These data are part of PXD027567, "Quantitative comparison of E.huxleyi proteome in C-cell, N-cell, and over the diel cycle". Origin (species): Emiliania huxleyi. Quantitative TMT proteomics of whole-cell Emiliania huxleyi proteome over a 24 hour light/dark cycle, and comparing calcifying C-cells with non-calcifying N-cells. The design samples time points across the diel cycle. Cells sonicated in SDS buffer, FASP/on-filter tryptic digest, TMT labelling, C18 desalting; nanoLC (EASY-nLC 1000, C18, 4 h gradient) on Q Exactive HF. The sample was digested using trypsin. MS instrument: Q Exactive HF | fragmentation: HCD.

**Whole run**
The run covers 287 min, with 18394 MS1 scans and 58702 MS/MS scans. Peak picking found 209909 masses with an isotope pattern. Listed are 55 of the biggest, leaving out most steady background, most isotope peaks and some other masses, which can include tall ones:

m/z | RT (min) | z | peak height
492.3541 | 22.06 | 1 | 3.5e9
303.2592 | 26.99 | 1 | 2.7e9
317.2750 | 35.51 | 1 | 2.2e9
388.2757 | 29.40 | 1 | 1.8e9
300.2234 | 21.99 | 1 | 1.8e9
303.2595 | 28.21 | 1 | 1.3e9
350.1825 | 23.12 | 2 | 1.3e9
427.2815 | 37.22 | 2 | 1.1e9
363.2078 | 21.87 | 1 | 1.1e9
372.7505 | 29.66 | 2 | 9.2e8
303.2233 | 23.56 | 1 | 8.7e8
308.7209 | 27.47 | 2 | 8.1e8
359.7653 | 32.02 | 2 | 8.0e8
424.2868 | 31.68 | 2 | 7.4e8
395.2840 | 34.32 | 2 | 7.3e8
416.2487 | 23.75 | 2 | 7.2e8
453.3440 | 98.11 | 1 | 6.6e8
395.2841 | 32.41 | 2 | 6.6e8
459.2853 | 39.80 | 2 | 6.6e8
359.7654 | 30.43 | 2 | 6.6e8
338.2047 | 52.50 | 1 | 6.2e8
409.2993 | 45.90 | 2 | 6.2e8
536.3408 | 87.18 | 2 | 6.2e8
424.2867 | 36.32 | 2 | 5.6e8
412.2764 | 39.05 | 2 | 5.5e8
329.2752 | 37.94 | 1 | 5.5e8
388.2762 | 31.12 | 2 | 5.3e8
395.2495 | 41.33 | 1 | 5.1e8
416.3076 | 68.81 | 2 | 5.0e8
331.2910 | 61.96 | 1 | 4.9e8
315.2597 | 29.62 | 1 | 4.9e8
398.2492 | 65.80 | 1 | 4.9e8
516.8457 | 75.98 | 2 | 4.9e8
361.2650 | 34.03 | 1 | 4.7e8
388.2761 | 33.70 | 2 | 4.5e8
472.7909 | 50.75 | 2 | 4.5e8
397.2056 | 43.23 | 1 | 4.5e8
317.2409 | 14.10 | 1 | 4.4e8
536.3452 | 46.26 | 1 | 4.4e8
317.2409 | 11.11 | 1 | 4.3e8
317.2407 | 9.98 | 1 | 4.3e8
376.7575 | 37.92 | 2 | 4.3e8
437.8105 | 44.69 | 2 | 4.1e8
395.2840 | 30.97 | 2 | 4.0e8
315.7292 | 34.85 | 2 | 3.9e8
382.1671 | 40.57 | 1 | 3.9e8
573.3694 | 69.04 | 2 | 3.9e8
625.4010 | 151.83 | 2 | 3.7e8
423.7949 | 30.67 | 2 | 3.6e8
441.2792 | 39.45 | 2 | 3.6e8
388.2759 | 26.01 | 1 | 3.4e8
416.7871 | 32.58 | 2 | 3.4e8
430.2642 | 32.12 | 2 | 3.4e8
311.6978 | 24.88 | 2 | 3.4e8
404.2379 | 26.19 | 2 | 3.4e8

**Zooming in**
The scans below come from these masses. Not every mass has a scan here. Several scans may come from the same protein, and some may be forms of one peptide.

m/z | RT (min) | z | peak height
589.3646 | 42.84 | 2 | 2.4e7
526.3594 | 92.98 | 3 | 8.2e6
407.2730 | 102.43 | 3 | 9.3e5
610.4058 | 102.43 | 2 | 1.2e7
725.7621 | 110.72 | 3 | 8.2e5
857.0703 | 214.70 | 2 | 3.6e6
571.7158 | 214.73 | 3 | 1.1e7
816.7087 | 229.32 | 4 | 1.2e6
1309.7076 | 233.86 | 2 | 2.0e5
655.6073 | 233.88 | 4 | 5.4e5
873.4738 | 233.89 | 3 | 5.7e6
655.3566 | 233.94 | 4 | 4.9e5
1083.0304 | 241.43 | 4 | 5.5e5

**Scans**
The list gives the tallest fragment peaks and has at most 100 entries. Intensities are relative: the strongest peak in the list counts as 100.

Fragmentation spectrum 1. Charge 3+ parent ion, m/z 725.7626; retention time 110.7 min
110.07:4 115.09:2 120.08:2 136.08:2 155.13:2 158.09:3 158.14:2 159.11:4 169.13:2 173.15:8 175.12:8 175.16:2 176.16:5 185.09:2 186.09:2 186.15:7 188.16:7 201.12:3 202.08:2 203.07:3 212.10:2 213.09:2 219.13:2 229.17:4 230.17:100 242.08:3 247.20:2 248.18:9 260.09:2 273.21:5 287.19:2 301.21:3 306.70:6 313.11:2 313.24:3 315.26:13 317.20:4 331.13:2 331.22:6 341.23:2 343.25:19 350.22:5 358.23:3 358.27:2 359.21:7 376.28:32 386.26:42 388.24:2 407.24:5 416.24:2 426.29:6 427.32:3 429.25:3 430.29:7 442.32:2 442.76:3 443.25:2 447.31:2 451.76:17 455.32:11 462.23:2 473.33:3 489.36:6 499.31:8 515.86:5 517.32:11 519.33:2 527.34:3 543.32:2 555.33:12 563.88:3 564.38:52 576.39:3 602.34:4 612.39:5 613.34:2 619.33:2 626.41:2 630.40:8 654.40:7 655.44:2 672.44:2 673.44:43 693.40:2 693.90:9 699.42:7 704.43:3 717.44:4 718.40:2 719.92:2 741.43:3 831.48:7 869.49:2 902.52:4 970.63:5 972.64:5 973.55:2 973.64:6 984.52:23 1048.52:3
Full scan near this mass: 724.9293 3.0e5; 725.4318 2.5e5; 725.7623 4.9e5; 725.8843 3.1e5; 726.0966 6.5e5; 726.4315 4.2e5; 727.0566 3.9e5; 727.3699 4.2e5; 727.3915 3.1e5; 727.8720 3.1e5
Proposed sequence: (+229.16)-LM(+15.99)EVSQDPK(+229.16)PSIK(+229.16) (98%)
Peaks accounted for: 230.17 [tag ion], 564.38 [y6^2], 673.44 [y4], 376.28 [y1], 984.52 [b7-CH4SO], 343.25 [b1], 315.26 [a1], 555.33 [b3-CH4SO], 654.40 [b4-CH4SO], 489.36 [y2], 426.29 [b2-CH4SO], 515.86 [y5^2], 576.39 [y3], 1048.52 [b7], 704.43 [parent-CH4SO^3], 741.43 [b5-CH4SO], 619.33 [b3], 869.49 [b6-CH4SO], 358.27 [y1-H2O], 331.13 [int(SQD)], 718.40 [b4], 313.11 [int(SQD-H2O)], 655.44 [y4-H2O]

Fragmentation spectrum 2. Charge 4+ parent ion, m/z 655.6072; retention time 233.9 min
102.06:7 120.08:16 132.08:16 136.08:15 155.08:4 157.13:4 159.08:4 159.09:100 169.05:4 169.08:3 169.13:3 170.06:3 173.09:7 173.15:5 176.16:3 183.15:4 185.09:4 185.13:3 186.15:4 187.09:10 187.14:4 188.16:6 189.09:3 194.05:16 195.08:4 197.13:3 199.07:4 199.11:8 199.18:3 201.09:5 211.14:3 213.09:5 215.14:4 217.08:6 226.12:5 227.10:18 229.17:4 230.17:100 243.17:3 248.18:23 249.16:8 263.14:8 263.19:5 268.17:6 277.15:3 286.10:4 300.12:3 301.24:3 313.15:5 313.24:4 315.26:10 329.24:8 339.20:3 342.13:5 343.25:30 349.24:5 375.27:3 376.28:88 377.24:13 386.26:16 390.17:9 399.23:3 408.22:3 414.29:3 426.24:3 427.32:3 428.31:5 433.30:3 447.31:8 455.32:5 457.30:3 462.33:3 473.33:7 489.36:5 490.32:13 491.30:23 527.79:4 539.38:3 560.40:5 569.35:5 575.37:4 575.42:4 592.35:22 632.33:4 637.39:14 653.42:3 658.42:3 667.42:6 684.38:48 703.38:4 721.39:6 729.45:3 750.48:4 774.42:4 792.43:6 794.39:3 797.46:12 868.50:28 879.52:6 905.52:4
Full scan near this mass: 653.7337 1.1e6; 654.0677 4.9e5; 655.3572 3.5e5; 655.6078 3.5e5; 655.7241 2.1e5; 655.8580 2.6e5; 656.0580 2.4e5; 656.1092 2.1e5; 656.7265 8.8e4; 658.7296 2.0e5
Proposed sequence: (+229.16)-LPEDLAWSESAATLLAETDK(+229.16) selected as M+1 (99%)
Peaks accounted for: 159.09 [W immonium], 230.17 [tag ion], 376.28 [y1], 684.38 [b4], 343.25 [b1], 868.50 [b6], 491.30 [y2], 592.35 [y3], 797.46 [b5], 315.26 [a1], 102.06 [E immonium], 721.39 [y4], 792.43 [y5], 569.35 [b3], 342.13 [int(PED)], 703.38 [y4-H2O], 905.52 [y6], 774.42 [y5-H2O]

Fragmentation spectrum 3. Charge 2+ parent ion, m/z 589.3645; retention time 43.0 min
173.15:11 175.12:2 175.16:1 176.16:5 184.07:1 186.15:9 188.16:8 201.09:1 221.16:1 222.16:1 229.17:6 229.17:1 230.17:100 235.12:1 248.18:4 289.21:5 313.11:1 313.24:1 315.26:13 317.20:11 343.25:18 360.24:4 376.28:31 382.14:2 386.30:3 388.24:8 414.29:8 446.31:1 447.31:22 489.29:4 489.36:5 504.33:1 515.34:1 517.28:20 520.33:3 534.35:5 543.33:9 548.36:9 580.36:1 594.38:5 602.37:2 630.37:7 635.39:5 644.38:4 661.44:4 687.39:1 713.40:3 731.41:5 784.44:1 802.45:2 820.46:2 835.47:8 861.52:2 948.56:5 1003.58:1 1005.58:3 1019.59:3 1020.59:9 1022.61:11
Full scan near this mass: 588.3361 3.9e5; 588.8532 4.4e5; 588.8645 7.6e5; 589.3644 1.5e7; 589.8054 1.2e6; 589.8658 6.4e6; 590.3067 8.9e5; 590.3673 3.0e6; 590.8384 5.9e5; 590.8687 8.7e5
Proposed sequence: (+229.16)-LAETSAK(+229.16) (85%); (+229.16)-SAEITAK(+229.16) (5%)
More than one peptide fits the precursor and some of the fragments.
Peaks accounted for (best match): 230.17 [tag ion], 376.28 [y1], 447.31 [y2], 343.25 [b1], 315.26 [a1], 543.33 [b3], 414.29 [b2], 835.47 [y6], 635.39 [y4], 731.41 [b5], 534.35 [y3], 644.38 [b4], 386.30 [a2], 713.40 [b5-H2O], 802.45 [b6], 515.34 [a3], 784.44 [b6-H2O], 580.36 [parent-H2O^2]

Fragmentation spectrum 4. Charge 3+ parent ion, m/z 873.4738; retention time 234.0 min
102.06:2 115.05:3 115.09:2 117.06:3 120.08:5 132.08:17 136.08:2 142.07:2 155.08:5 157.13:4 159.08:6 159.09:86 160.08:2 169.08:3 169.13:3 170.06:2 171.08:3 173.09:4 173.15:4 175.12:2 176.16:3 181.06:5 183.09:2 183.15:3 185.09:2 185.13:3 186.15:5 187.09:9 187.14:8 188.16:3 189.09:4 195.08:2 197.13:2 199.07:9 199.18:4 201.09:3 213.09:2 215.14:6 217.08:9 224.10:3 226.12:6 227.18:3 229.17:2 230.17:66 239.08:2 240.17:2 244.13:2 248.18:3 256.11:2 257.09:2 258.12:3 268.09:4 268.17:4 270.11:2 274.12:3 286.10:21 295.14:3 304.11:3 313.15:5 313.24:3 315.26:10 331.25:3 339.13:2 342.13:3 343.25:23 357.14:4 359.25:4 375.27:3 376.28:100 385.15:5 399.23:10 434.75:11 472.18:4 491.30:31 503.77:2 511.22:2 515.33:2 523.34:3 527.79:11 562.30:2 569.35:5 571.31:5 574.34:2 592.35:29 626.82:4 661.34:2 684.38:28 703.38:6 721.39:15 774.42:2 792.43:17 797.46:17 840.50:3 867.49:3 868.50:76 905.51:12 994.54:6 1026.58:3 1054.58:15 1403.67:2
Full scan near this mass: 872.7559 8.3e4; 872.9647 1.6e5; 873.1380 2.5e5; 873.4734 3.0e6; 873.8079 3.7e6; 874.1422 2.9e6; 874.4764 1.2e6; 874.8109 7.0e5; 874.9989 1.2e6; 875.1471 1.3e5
Proposed sequence: (+229.16)-LPEDLAWSESAATLLAETDK(+229.16) (99%)
Peaks accounted for: 376.28 [y1], 159.09 [W immonium], 868.50 [b6], 230.17 [tag ion], 491.30 [y2], 592.35 [y3], 684.38 [b4], 343.25 [b1], 286.10 [int(SES-H2O)], 797.46 [b5], 792.43 [y5], 1054.58 [b7], 721.39 [y4], 905.51 [y6], 315.26 [a1], 199.07 [int(SE-H2O)], 217.08 [int(SE)], 187.14 [int(TL-CO)], 159.08 [int(SA)], 703.38 [y4-H2O], 226.12 [int(AAT-H2O)], 215.14 [int(TL)], 569.35 [b3], 155.08 [int(AT-H2O)], 189.09 [int(SE-CO)], 173.09 [int(AT)], 157.13 [int(LA-CO)], 359.25 [y1-NH3], 199.18 [int(LL-CO)], 274.12 [int(WS)], 258.12 [int(AW)], 342.13 [int(PED)], 304.11 [int(SES)], 185.13 [int(LA)], 201.09 [int(AE)], 1026.58 [a7], 227.18 [int(LL)], 840.50 [a6], 774.42 [y5-H2O], 256.11 [int(WS-H2O)], 197.13 [int(TL-H2O)], 102.06 [E immonium], 244.13 [int(AAT)], 574.34 [y3-H2O]

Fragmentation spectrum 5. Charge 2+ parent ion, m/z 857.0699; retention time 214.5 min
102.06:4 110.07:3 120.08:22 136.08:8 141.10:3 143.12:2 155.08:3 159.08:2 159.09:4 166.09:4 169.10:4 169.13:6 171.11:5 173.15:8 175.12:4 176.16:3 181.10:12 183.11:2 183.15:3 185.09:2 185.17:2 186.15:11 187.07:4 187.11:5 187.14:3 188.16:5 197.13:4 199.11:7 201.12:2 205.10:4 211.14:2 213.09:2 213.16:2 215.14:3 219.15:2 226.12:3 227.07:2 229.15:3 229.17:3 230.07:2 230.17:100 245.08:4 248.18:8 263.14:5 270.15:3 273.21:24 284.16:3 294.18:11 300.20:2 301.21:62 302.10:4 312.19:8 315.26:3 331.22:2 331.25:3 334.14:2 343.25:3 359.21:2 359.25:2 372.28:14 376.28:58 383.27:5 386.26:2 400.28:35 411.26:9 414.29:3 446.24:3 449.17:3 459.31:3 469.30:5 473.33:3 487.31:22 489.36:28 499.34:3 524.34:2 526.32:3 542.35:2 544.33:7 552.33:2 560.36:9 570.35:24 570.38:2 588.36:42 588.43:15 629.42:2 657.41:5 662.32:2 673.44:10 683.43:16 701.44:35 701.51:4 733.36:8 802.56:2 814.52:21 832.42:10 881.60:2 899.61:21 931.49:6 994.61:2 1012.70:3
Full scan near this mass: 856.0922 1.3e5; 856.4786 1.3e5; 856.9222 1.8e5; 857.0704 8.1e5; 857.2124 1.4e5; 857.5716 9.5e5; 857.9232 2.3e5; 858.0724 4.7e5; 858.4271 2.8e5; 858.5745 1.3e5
Proposed sequence: (+229.16)-AVSTLLPTIVIK(+229.16) (99%)
Peaks accounted for: 230.17 [tag ion], 301.21 [b1], 376.28 [y1], 588.36 [b4], 400.28 [b2], 701.44 [b5], 489.36 [y2], 273.21 [a1], 570.35 [b4-H2O], 487.31 [b3], 899.61 [y6], 814.52 [b6], 683.43 [b5-H2O], 588.43 [y3], 372.28 [a2], 181.10 [int(PT-H2O)], 294.18 [int(LPT-H2O)], 673.44 [a5], 560.36 [a4], 411.26 [int(PTIV)], 312.19 [int(LPT)], 199.11 [int(PT)], 469.30 [b3-H2O], 187.11 [int(VS)], 171.11 [int(PT-CO)], 701.51 [y4], 169.10 [int(VS-H2O)], 197.13 [int(TL-H2O)], 459.31 [a3], 183.15 [int(LP-CO)], 187.14 [int(TL-CO)], 1012.70 [y7], 215.14 [int(TL)], 185.17 [int(IV-CO)], 359.25 [y1-NH3], 211.14 [int(LP)], 994.61 [b8-H2O], 881.60 [y6-H2O], 524.34 [int(PTIVI)], 213.16 [int(IV)], 802.56 [y5]

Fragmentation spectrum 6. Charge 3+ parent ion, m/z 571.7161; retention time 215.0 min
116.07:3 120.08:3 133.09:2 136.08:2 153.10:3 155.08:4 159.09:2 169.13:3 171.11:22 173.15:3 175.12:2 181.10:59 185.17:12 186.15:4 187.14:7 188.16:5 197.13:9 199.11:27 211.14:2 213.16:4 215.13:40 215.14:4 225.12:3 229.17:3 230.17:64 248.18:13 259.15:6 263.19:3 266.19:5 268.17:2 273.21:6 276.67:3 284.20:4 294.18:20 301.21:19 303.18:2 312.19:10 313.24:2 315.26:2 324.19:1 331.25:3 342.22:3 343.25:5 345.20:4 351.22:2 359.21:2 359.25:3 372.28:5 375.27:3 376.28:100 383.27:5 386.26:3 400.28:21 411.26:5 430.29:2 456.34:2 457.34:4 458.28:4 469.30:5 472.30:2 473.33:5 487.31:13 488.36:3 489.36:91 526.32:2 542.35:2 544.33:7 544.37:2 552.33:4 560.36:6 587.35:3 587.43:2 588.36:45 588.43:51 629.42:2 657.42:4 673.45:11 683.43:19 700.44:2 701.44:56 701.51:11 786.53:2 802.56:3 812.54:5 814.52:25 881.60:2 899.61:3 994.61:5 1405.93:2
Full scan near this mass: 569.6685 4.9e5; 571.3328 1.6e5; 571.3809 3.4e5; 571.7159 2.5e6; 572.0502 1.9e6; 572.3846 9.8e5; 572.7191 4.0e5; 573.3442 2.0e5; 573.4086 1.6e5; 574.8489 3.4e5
The same neutral mass as scan 5, at another charge and at about the same time. Shared peaks include that scan's b5, b6, y1, y2, y3, y4, y5 and y6.
Proposed sequence: (+229.16)-AVSTLLPTIVIK(+229.16) (99%)
Peaks accounted for: 376.28 [y1], 489.36 [y2], 230.17 [tag ion], 181.10 [int(PT-H2O)], 701.44 [b5], 588.43 [y3], 588.36 [b4], 199.11 [int(PT)], 814.52 [b6], 171.11 [int(PT-CO)], 400.28 [b2], 294.18 [int(LPT-H2O)], 683.43 [b5-H2O], 301.21 [b1], 487.31 [b3], 185.17 [int(IV-CO)], 701.51 [y4], 673.45 [a5], 312.19 [int(LPT)], 197.13 [int(TL-H2O)], 187.14 [int(TL-CO)], 273.21 [a1], 560.36 [a4], 994.61 [b8-H2O], 469.30 [b3-H2O], 372.28 [a2], 411.26 [int(PTIV)], 213.16 [int(IV)], 215.14 [int(TL)], 899.61 [y6], 802.56 [y5], 359.25 [y1-NH3], 881.60 [y6-H2O], 211.14 [int(LP)], 786.53 [a6]

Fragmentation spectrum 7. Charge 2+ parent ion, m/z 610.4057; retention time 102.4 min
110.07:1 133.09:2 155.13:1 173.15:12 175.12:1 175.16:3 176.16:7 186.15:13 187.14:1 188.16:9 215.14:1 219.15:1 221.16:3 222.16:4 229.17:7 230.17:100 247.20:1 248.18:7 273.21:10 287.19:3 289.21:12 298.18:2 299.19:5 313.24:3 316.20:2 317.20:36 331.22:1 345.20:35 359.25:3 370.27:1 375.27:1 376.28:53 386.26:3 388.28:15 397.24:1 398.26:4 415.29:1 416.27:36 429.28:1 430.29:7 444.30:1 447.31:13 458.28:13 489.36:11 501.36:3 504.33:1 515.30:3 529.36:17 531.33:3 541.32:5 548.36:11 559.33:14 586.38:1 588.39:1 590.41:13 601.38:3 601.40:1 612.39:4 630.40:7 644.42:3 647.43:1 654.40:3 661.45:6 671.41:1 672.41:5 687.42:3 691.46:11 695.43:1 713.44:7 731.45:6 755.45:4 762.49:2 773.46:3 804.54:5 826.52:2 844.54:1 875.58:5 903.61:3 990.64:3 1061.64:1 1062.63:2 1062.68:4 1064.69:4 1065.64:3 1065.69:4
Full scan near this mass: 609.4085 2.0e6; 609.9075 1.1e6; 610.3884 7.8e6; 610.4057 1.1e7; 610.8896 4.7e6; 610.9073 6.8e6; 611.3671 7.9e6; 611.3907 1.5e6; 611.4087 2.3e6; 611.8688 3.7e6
Proposed sequence: (+229.16)-SVITTIK(+229.16) (99%)
Peaks accounted for: 230.17 [tag ion], 376.28 [y1], 317.20 [b1], 416.27 [b2], 529.36 [b3], 388.28 [a2], 590.41 [y3], 289.21 [a1], 489.36 [y2], 691.46 [y4], 713.44 [b5-H2O], 630.40 [b4], 731.45 [b5], 804.54 [y5], 398.26 [b2-H2O], 612.39 [b4-H2O], 903.61 [y6], 501.36 [a3], 359.25 [y1-NH3], 826.52 [b6-H2O], 187.14 [int(IT-CO)], 215.14 [int(IT)], 844.54 [b6], 601.40 [parent-H2O^2]

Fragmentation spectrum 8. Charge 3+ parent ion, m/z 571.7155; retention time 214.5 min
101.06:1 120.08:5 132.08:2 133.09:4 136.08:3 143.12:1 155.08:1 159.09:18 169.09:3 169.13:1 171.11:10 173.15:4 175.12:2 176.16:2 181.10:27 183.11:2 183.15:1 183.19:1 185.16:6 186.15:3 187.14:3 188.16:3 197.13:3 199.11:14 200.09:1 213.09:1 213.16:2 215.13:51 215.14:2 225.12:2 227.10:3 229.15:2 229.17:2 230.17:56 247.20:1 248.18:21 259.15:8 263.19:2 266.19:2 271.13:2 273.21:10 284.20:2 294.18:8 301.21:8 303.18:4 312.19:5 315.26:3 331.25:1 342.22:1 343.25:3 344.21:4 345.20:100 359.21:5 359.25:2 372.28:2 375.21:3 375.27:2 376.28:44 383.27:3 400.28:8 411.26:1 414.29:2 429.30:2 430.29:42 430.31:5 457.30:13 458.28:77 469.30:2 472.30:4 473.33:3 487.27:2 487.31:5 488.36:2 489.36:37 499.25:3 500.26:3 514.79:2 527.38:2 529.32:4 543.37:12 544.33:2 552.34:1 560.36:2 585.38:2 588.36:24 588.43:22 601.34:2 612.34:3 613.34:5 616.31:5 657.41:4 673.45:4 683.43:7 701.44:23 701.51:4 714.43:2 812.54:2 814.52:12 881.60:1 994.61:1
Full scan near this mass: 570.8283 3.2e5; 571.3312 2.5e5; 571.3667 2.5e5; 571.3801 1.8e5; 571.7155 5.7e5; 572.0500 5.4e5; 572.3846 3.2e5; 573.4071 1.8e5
Same neutral mass as scan 5, at another charge and at about the same time. Recurring here: scan 5's b3, b4, b5, b6, y1, y2, y3 and y4.
Proposed sequence: (+229.16)-AVSTLLPTIVIK(+229.16) (99%)
Peaks accounted for: 230.17 [tag ion], 376.28 [y1], 489.36 [y2], 588.36 [b4], 701.44 [b5], 588.43 [y3], 814.52 [b6], 273.21 [a1], 400.28 [b2], 294.18 [int(LPT-H2O)], 301.21 [b1], 683.43 [b5-H2O], 487.31 [b3], 312.19 [int(LPT)], 673.45 [a5], 701.51 [y4], 560.36 [a4], 372.28 [a2], 469.30 [b3-H2O], 359.25 [y1-NH3], 411.26 [int(PTIV)], 881.60 [y6-H2O], 994.61 [b8-H2O]

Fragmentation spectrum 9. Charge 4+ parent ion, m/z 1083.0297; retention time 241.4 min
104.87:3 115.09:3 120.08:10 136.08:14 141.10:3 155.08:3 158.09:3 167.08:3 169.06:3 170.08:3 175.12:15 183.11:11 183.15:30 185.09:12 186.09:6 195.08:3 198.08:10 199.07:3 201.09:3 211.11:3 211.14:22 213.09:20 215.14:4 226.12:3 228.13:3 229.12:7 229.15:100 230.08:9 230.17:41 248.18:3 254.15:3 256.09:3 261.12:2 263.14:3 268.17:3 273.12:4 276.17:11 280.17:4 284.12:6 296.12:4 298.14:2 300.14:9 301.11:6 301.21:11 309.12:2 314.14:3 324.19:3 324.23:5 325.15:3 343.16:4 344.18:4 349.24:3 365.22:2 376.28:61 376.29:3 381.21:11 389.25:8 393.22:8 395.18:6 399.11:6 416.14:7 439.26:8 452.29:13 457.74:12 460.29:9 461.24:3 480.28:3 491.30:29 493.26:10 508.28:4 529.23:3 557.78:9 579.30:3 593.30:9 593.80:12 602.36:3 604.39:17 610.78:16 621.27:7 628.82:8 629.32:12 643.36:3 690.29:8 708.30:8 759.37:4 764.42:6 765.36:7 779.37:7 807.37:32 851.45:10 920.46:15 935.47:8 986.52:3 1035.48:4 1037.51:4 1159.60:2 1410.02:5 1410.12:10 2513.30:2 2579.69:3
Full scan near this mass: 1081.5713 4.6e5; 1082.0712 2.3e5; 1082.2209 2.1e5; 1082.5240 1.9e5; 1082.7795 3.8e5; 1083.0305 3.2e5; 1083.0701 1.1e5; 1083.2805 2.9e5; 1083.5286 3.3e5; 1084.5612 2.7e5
Proposed sequence: (+229.16)-AC(+57.02)C(+57.02)SVIDNADVYPLIDSIISANLNPDTEGESC(+57.02)LDK(+229.16) selected as M+2 (85%)
Peaks accounted for: 376.28 [y1], 230.17 [tag ion], 807.37 [b5], 491.30 [y2], 604.39 [y3], 920.46 [b6], 136.08 [Y immonium], 301.21 [b1], 851.45 [y5], 690.29 [b4-H2O], 439.26 [int(PLID)], 708.30 [b4], 416.14 [int(DNAD)], 621.27 [b3], 779.37 [a5], 764.42 [y4], 301.11 [int(DNA)], 324.23 [int(PLI)], 1037.51 [y7], 1035.48 [b7], 296.12 [int(PDT-H2O)], 343.16 [int(IDN)], 273.12 [int(SAN)], 461.24 [b2], 314.14 [int(PDT)]

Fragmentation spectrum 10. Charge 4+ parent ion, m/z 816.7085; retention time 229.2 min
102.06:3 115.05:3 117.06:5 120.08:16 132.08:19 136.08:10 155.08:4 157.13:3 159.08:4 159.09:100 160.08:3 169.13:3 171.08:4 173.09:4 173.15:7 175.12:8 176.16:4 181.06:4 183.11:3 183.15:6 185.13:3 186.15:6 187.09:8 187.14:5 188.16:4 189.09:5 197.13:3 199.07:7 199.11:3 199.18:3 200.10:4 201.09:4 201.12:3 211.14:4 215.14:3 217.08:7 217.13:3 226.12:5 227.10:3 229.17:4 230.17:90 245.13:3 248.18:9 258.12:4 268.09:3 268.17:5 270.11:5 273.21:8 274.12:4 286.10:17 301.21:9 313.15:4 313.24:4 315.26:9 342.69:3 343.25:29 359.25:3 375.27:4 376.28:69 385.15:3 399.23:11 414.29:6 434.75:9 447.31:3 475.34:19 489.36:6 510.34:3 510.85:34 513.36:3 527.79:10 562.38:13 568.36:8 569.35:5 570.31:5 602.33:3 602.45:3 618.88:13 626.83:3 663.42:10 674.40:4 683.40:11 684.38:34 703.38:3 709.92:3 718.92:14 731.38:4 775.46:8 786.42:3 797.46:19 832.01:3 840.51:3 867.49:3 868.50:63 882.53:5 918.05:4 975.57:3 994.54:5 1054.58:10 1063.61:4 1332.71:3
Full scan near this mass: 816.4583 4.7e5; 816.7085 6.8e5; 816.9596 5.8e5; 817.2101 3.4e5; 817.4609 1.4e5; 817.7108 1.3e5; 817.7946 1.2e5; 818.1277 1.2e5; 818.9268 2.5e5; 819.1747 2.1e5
Proposed sequence: (+229.16)-LPEDLAWSESAATLLAETDK(+229.16)TSVK(+229.16) selected as M+1 (99%)
Peaks accounted for: 159.09 [W immonium], 230.17 [tag ion], 376.28 [y1], 868.50 [b6], 684.38 [b4], 510.85 [y5^2], 343.25 [b1], 475.34 [y2], 797.46 [b5], 718.92 [y9^2], 562.38 [y3], 618.88 [y7^2], 683.40 [y8^2], 1054.58 [b7], 663.42 [y4], 315.26 [a1], 775.46 [y10^2], 568.36 [y6^2], 217.08 [int(SE)], 199.07 [int(SE-H2O)], 187.14 [int(TL-CO)], 189.09 [int(TS)], 569.35 [b3], 882.53 [y12^2], 674.40 [y8-H2O^2], 918.05 [y13^2], 155.08 [int(AT-H2O)], 159.08 [int(SA)], 274.12 [int(WS)], 171.08 [int(TS-H2O)], 258.12 [int(AW)], 173.09 [int(AT)], 201.09 [int(AE)], 215.14 [int(TL)], 157.13 [int(LA-CO)], 840.51 [a6], 102.06 [E immonium], 832.01 [y11^2], 199.11 [int(PE-CO)], 197.13 [int(TL-H2O)], 227.10 [int(PE)], 703.38 [int(ETDK(+229.16))], 185.13 [int(LA)], 359.25 [y1-NH3], 709.92 [y9-H2O^2]

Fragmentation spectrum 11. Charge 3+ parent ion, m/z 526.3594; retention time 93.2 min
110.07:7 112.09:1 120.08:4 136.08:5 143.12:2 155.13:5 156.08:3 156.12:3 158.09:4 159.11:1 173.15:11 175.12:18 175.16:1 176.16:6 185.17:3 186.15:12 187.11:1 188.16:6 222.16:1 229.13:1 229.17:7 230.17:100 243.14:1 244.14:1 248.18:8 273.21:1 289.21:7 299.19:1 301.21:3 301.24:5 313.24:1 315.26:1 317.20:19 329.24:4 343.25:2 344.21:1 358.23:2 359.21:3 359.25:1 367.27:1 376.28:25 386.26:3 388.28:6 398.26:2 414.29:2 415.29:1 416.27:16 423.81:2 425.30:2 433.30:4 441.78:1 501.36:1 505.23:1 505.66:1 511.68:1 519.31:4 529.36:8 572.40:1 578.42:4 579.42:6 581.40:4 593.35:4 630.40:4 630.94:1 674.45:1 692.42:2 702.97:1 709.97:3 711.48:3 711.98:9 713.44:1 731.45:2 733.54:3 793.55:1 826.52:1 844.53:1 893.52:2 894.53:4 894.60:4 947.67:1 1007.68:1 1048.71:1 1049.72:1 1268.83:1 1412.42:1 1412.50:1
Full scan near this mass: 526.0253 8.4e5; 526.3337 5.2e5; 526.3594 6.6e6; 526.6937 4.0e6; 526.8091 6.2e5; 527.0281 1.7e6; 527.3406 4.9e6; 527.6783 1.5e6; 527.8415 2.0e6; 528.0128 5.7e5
Relative to scan 7, the neutral mass is about 357.26 Da heavier. Recurring here: scan 7's b1, b2, b3, b4, b5, b6 and y1. Shifted by that mass: that scan's y3 to 947.67 (y4 here), y4 to 1048.71 (y5 here).
Proposed sequence: (+229.16)-SVITTIK(+229.16)K(+229.16) (99%)
Peaks accounted for: 230.17 [tag ion], 376.28 [y1], 317.20 [b1], 416.27 [b2], 529.36 [b3], 289.21 [a1], 388.28 [a2], 581.40 [y6^2], 630.40 [b4], 733.54 [y2], 731.45 [b5], 423.81 [y3^2], 398.26 [b2-H2O], 713.44 [b5-H2O], 826.52 [b6-H2O], 572.40 [y6-H2O^2], 947.67 [y4], 1049.72 [y5 13C], 359.25 [y1-NH3], 501.36 [a3], 1048.71 [y5], 844.53 [b6], 367.27 [y2^2], 630.94 [y7^2]

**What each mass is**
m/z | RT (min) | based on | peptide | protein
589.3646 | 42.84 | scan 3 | (+229.16)-LAETSAK(+229.16) | ABC transporter domain-containing protein (R1DEZ0)
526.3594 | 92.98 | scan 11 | (+229.16)-SVITTIK(+229.16)K(+229.16) | ABC transporter domain-containing protein (R1DEZ0)
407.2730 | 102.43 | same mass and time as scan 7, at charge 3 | (+229.16)-SVITTIK(+229.16) | ABC transporter domain-containing protein (R1DEZ0)
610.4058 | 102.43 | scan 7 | (+229.16)-SVITTIK(+229.16) | ABC transporter domain-containing protein (R1DEZ0)
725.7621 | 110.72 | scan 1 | (+229.16)-LM(+15.99)EVSQDPK(+229.16)PSIK(+229.16) | ABC transporter domain-containing protein (R1DEZ0)
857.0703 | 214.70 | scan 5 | (+229.16)-AVSTLLPTIVIK(+229.16) | ABC transporter domain-containing protein (R1DEZ0)
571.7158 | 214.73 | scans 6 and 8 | (+229.16)-AVSTLLPTIVIK(+229.16) | ABC transporter domain-containing protein (R1DEZ0)
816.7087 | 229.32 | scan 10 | (+229.16)-LPEDLAWSESAATLLAETDK(+229.16)TSVK(+229.16) selected as M+1 | ABC transporter domain-containing protein (R1DEZ0)
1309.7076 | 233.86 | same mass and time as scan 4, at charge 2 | (+229.16)-LPEDLAWSESAATLLAETDK(+229.16) | ABC transporter domain-containing protein (R1DEZ0)
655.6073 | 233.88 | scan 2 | (+229.16)-LPEDLAWSESAATLLAETDK(+229.16) selected as M+1 | ABC transporter domain-containing protein (R1DEZ0)
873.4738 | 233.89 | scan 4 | (+229.16)-LPEDLAWSESAATLLAETDK(+229.16) | ABC transporter domain-containing protein (R1DEZ0)
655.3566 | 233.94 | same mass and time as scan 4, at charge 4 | (+229.16)-LPEDLAWSESAATLLAETDK(+229.16) | ABC transporter domain-containing protein (R1DEZ0)
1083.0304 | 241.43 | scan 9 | (+229.16)-AC(+57.02)C(+57.02)SVIDNADVYPLIDSIISANLNPDTEGESC(+57.02)LDK(+229.16) selected as M+2 | ABC transporter domain-containing protein (R1DEZ0)

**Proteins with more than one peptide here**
- Scans 1, 2, 3, 4, 5, 6, 7, 8, 9, 10 and 11: 8 peptides of ABC transporter domain-containing protein (EMIHUDRAFT_437166, R1DEZ0). These scans cover residues 4-35, 136-167 and 176-210 of its 1041 residues.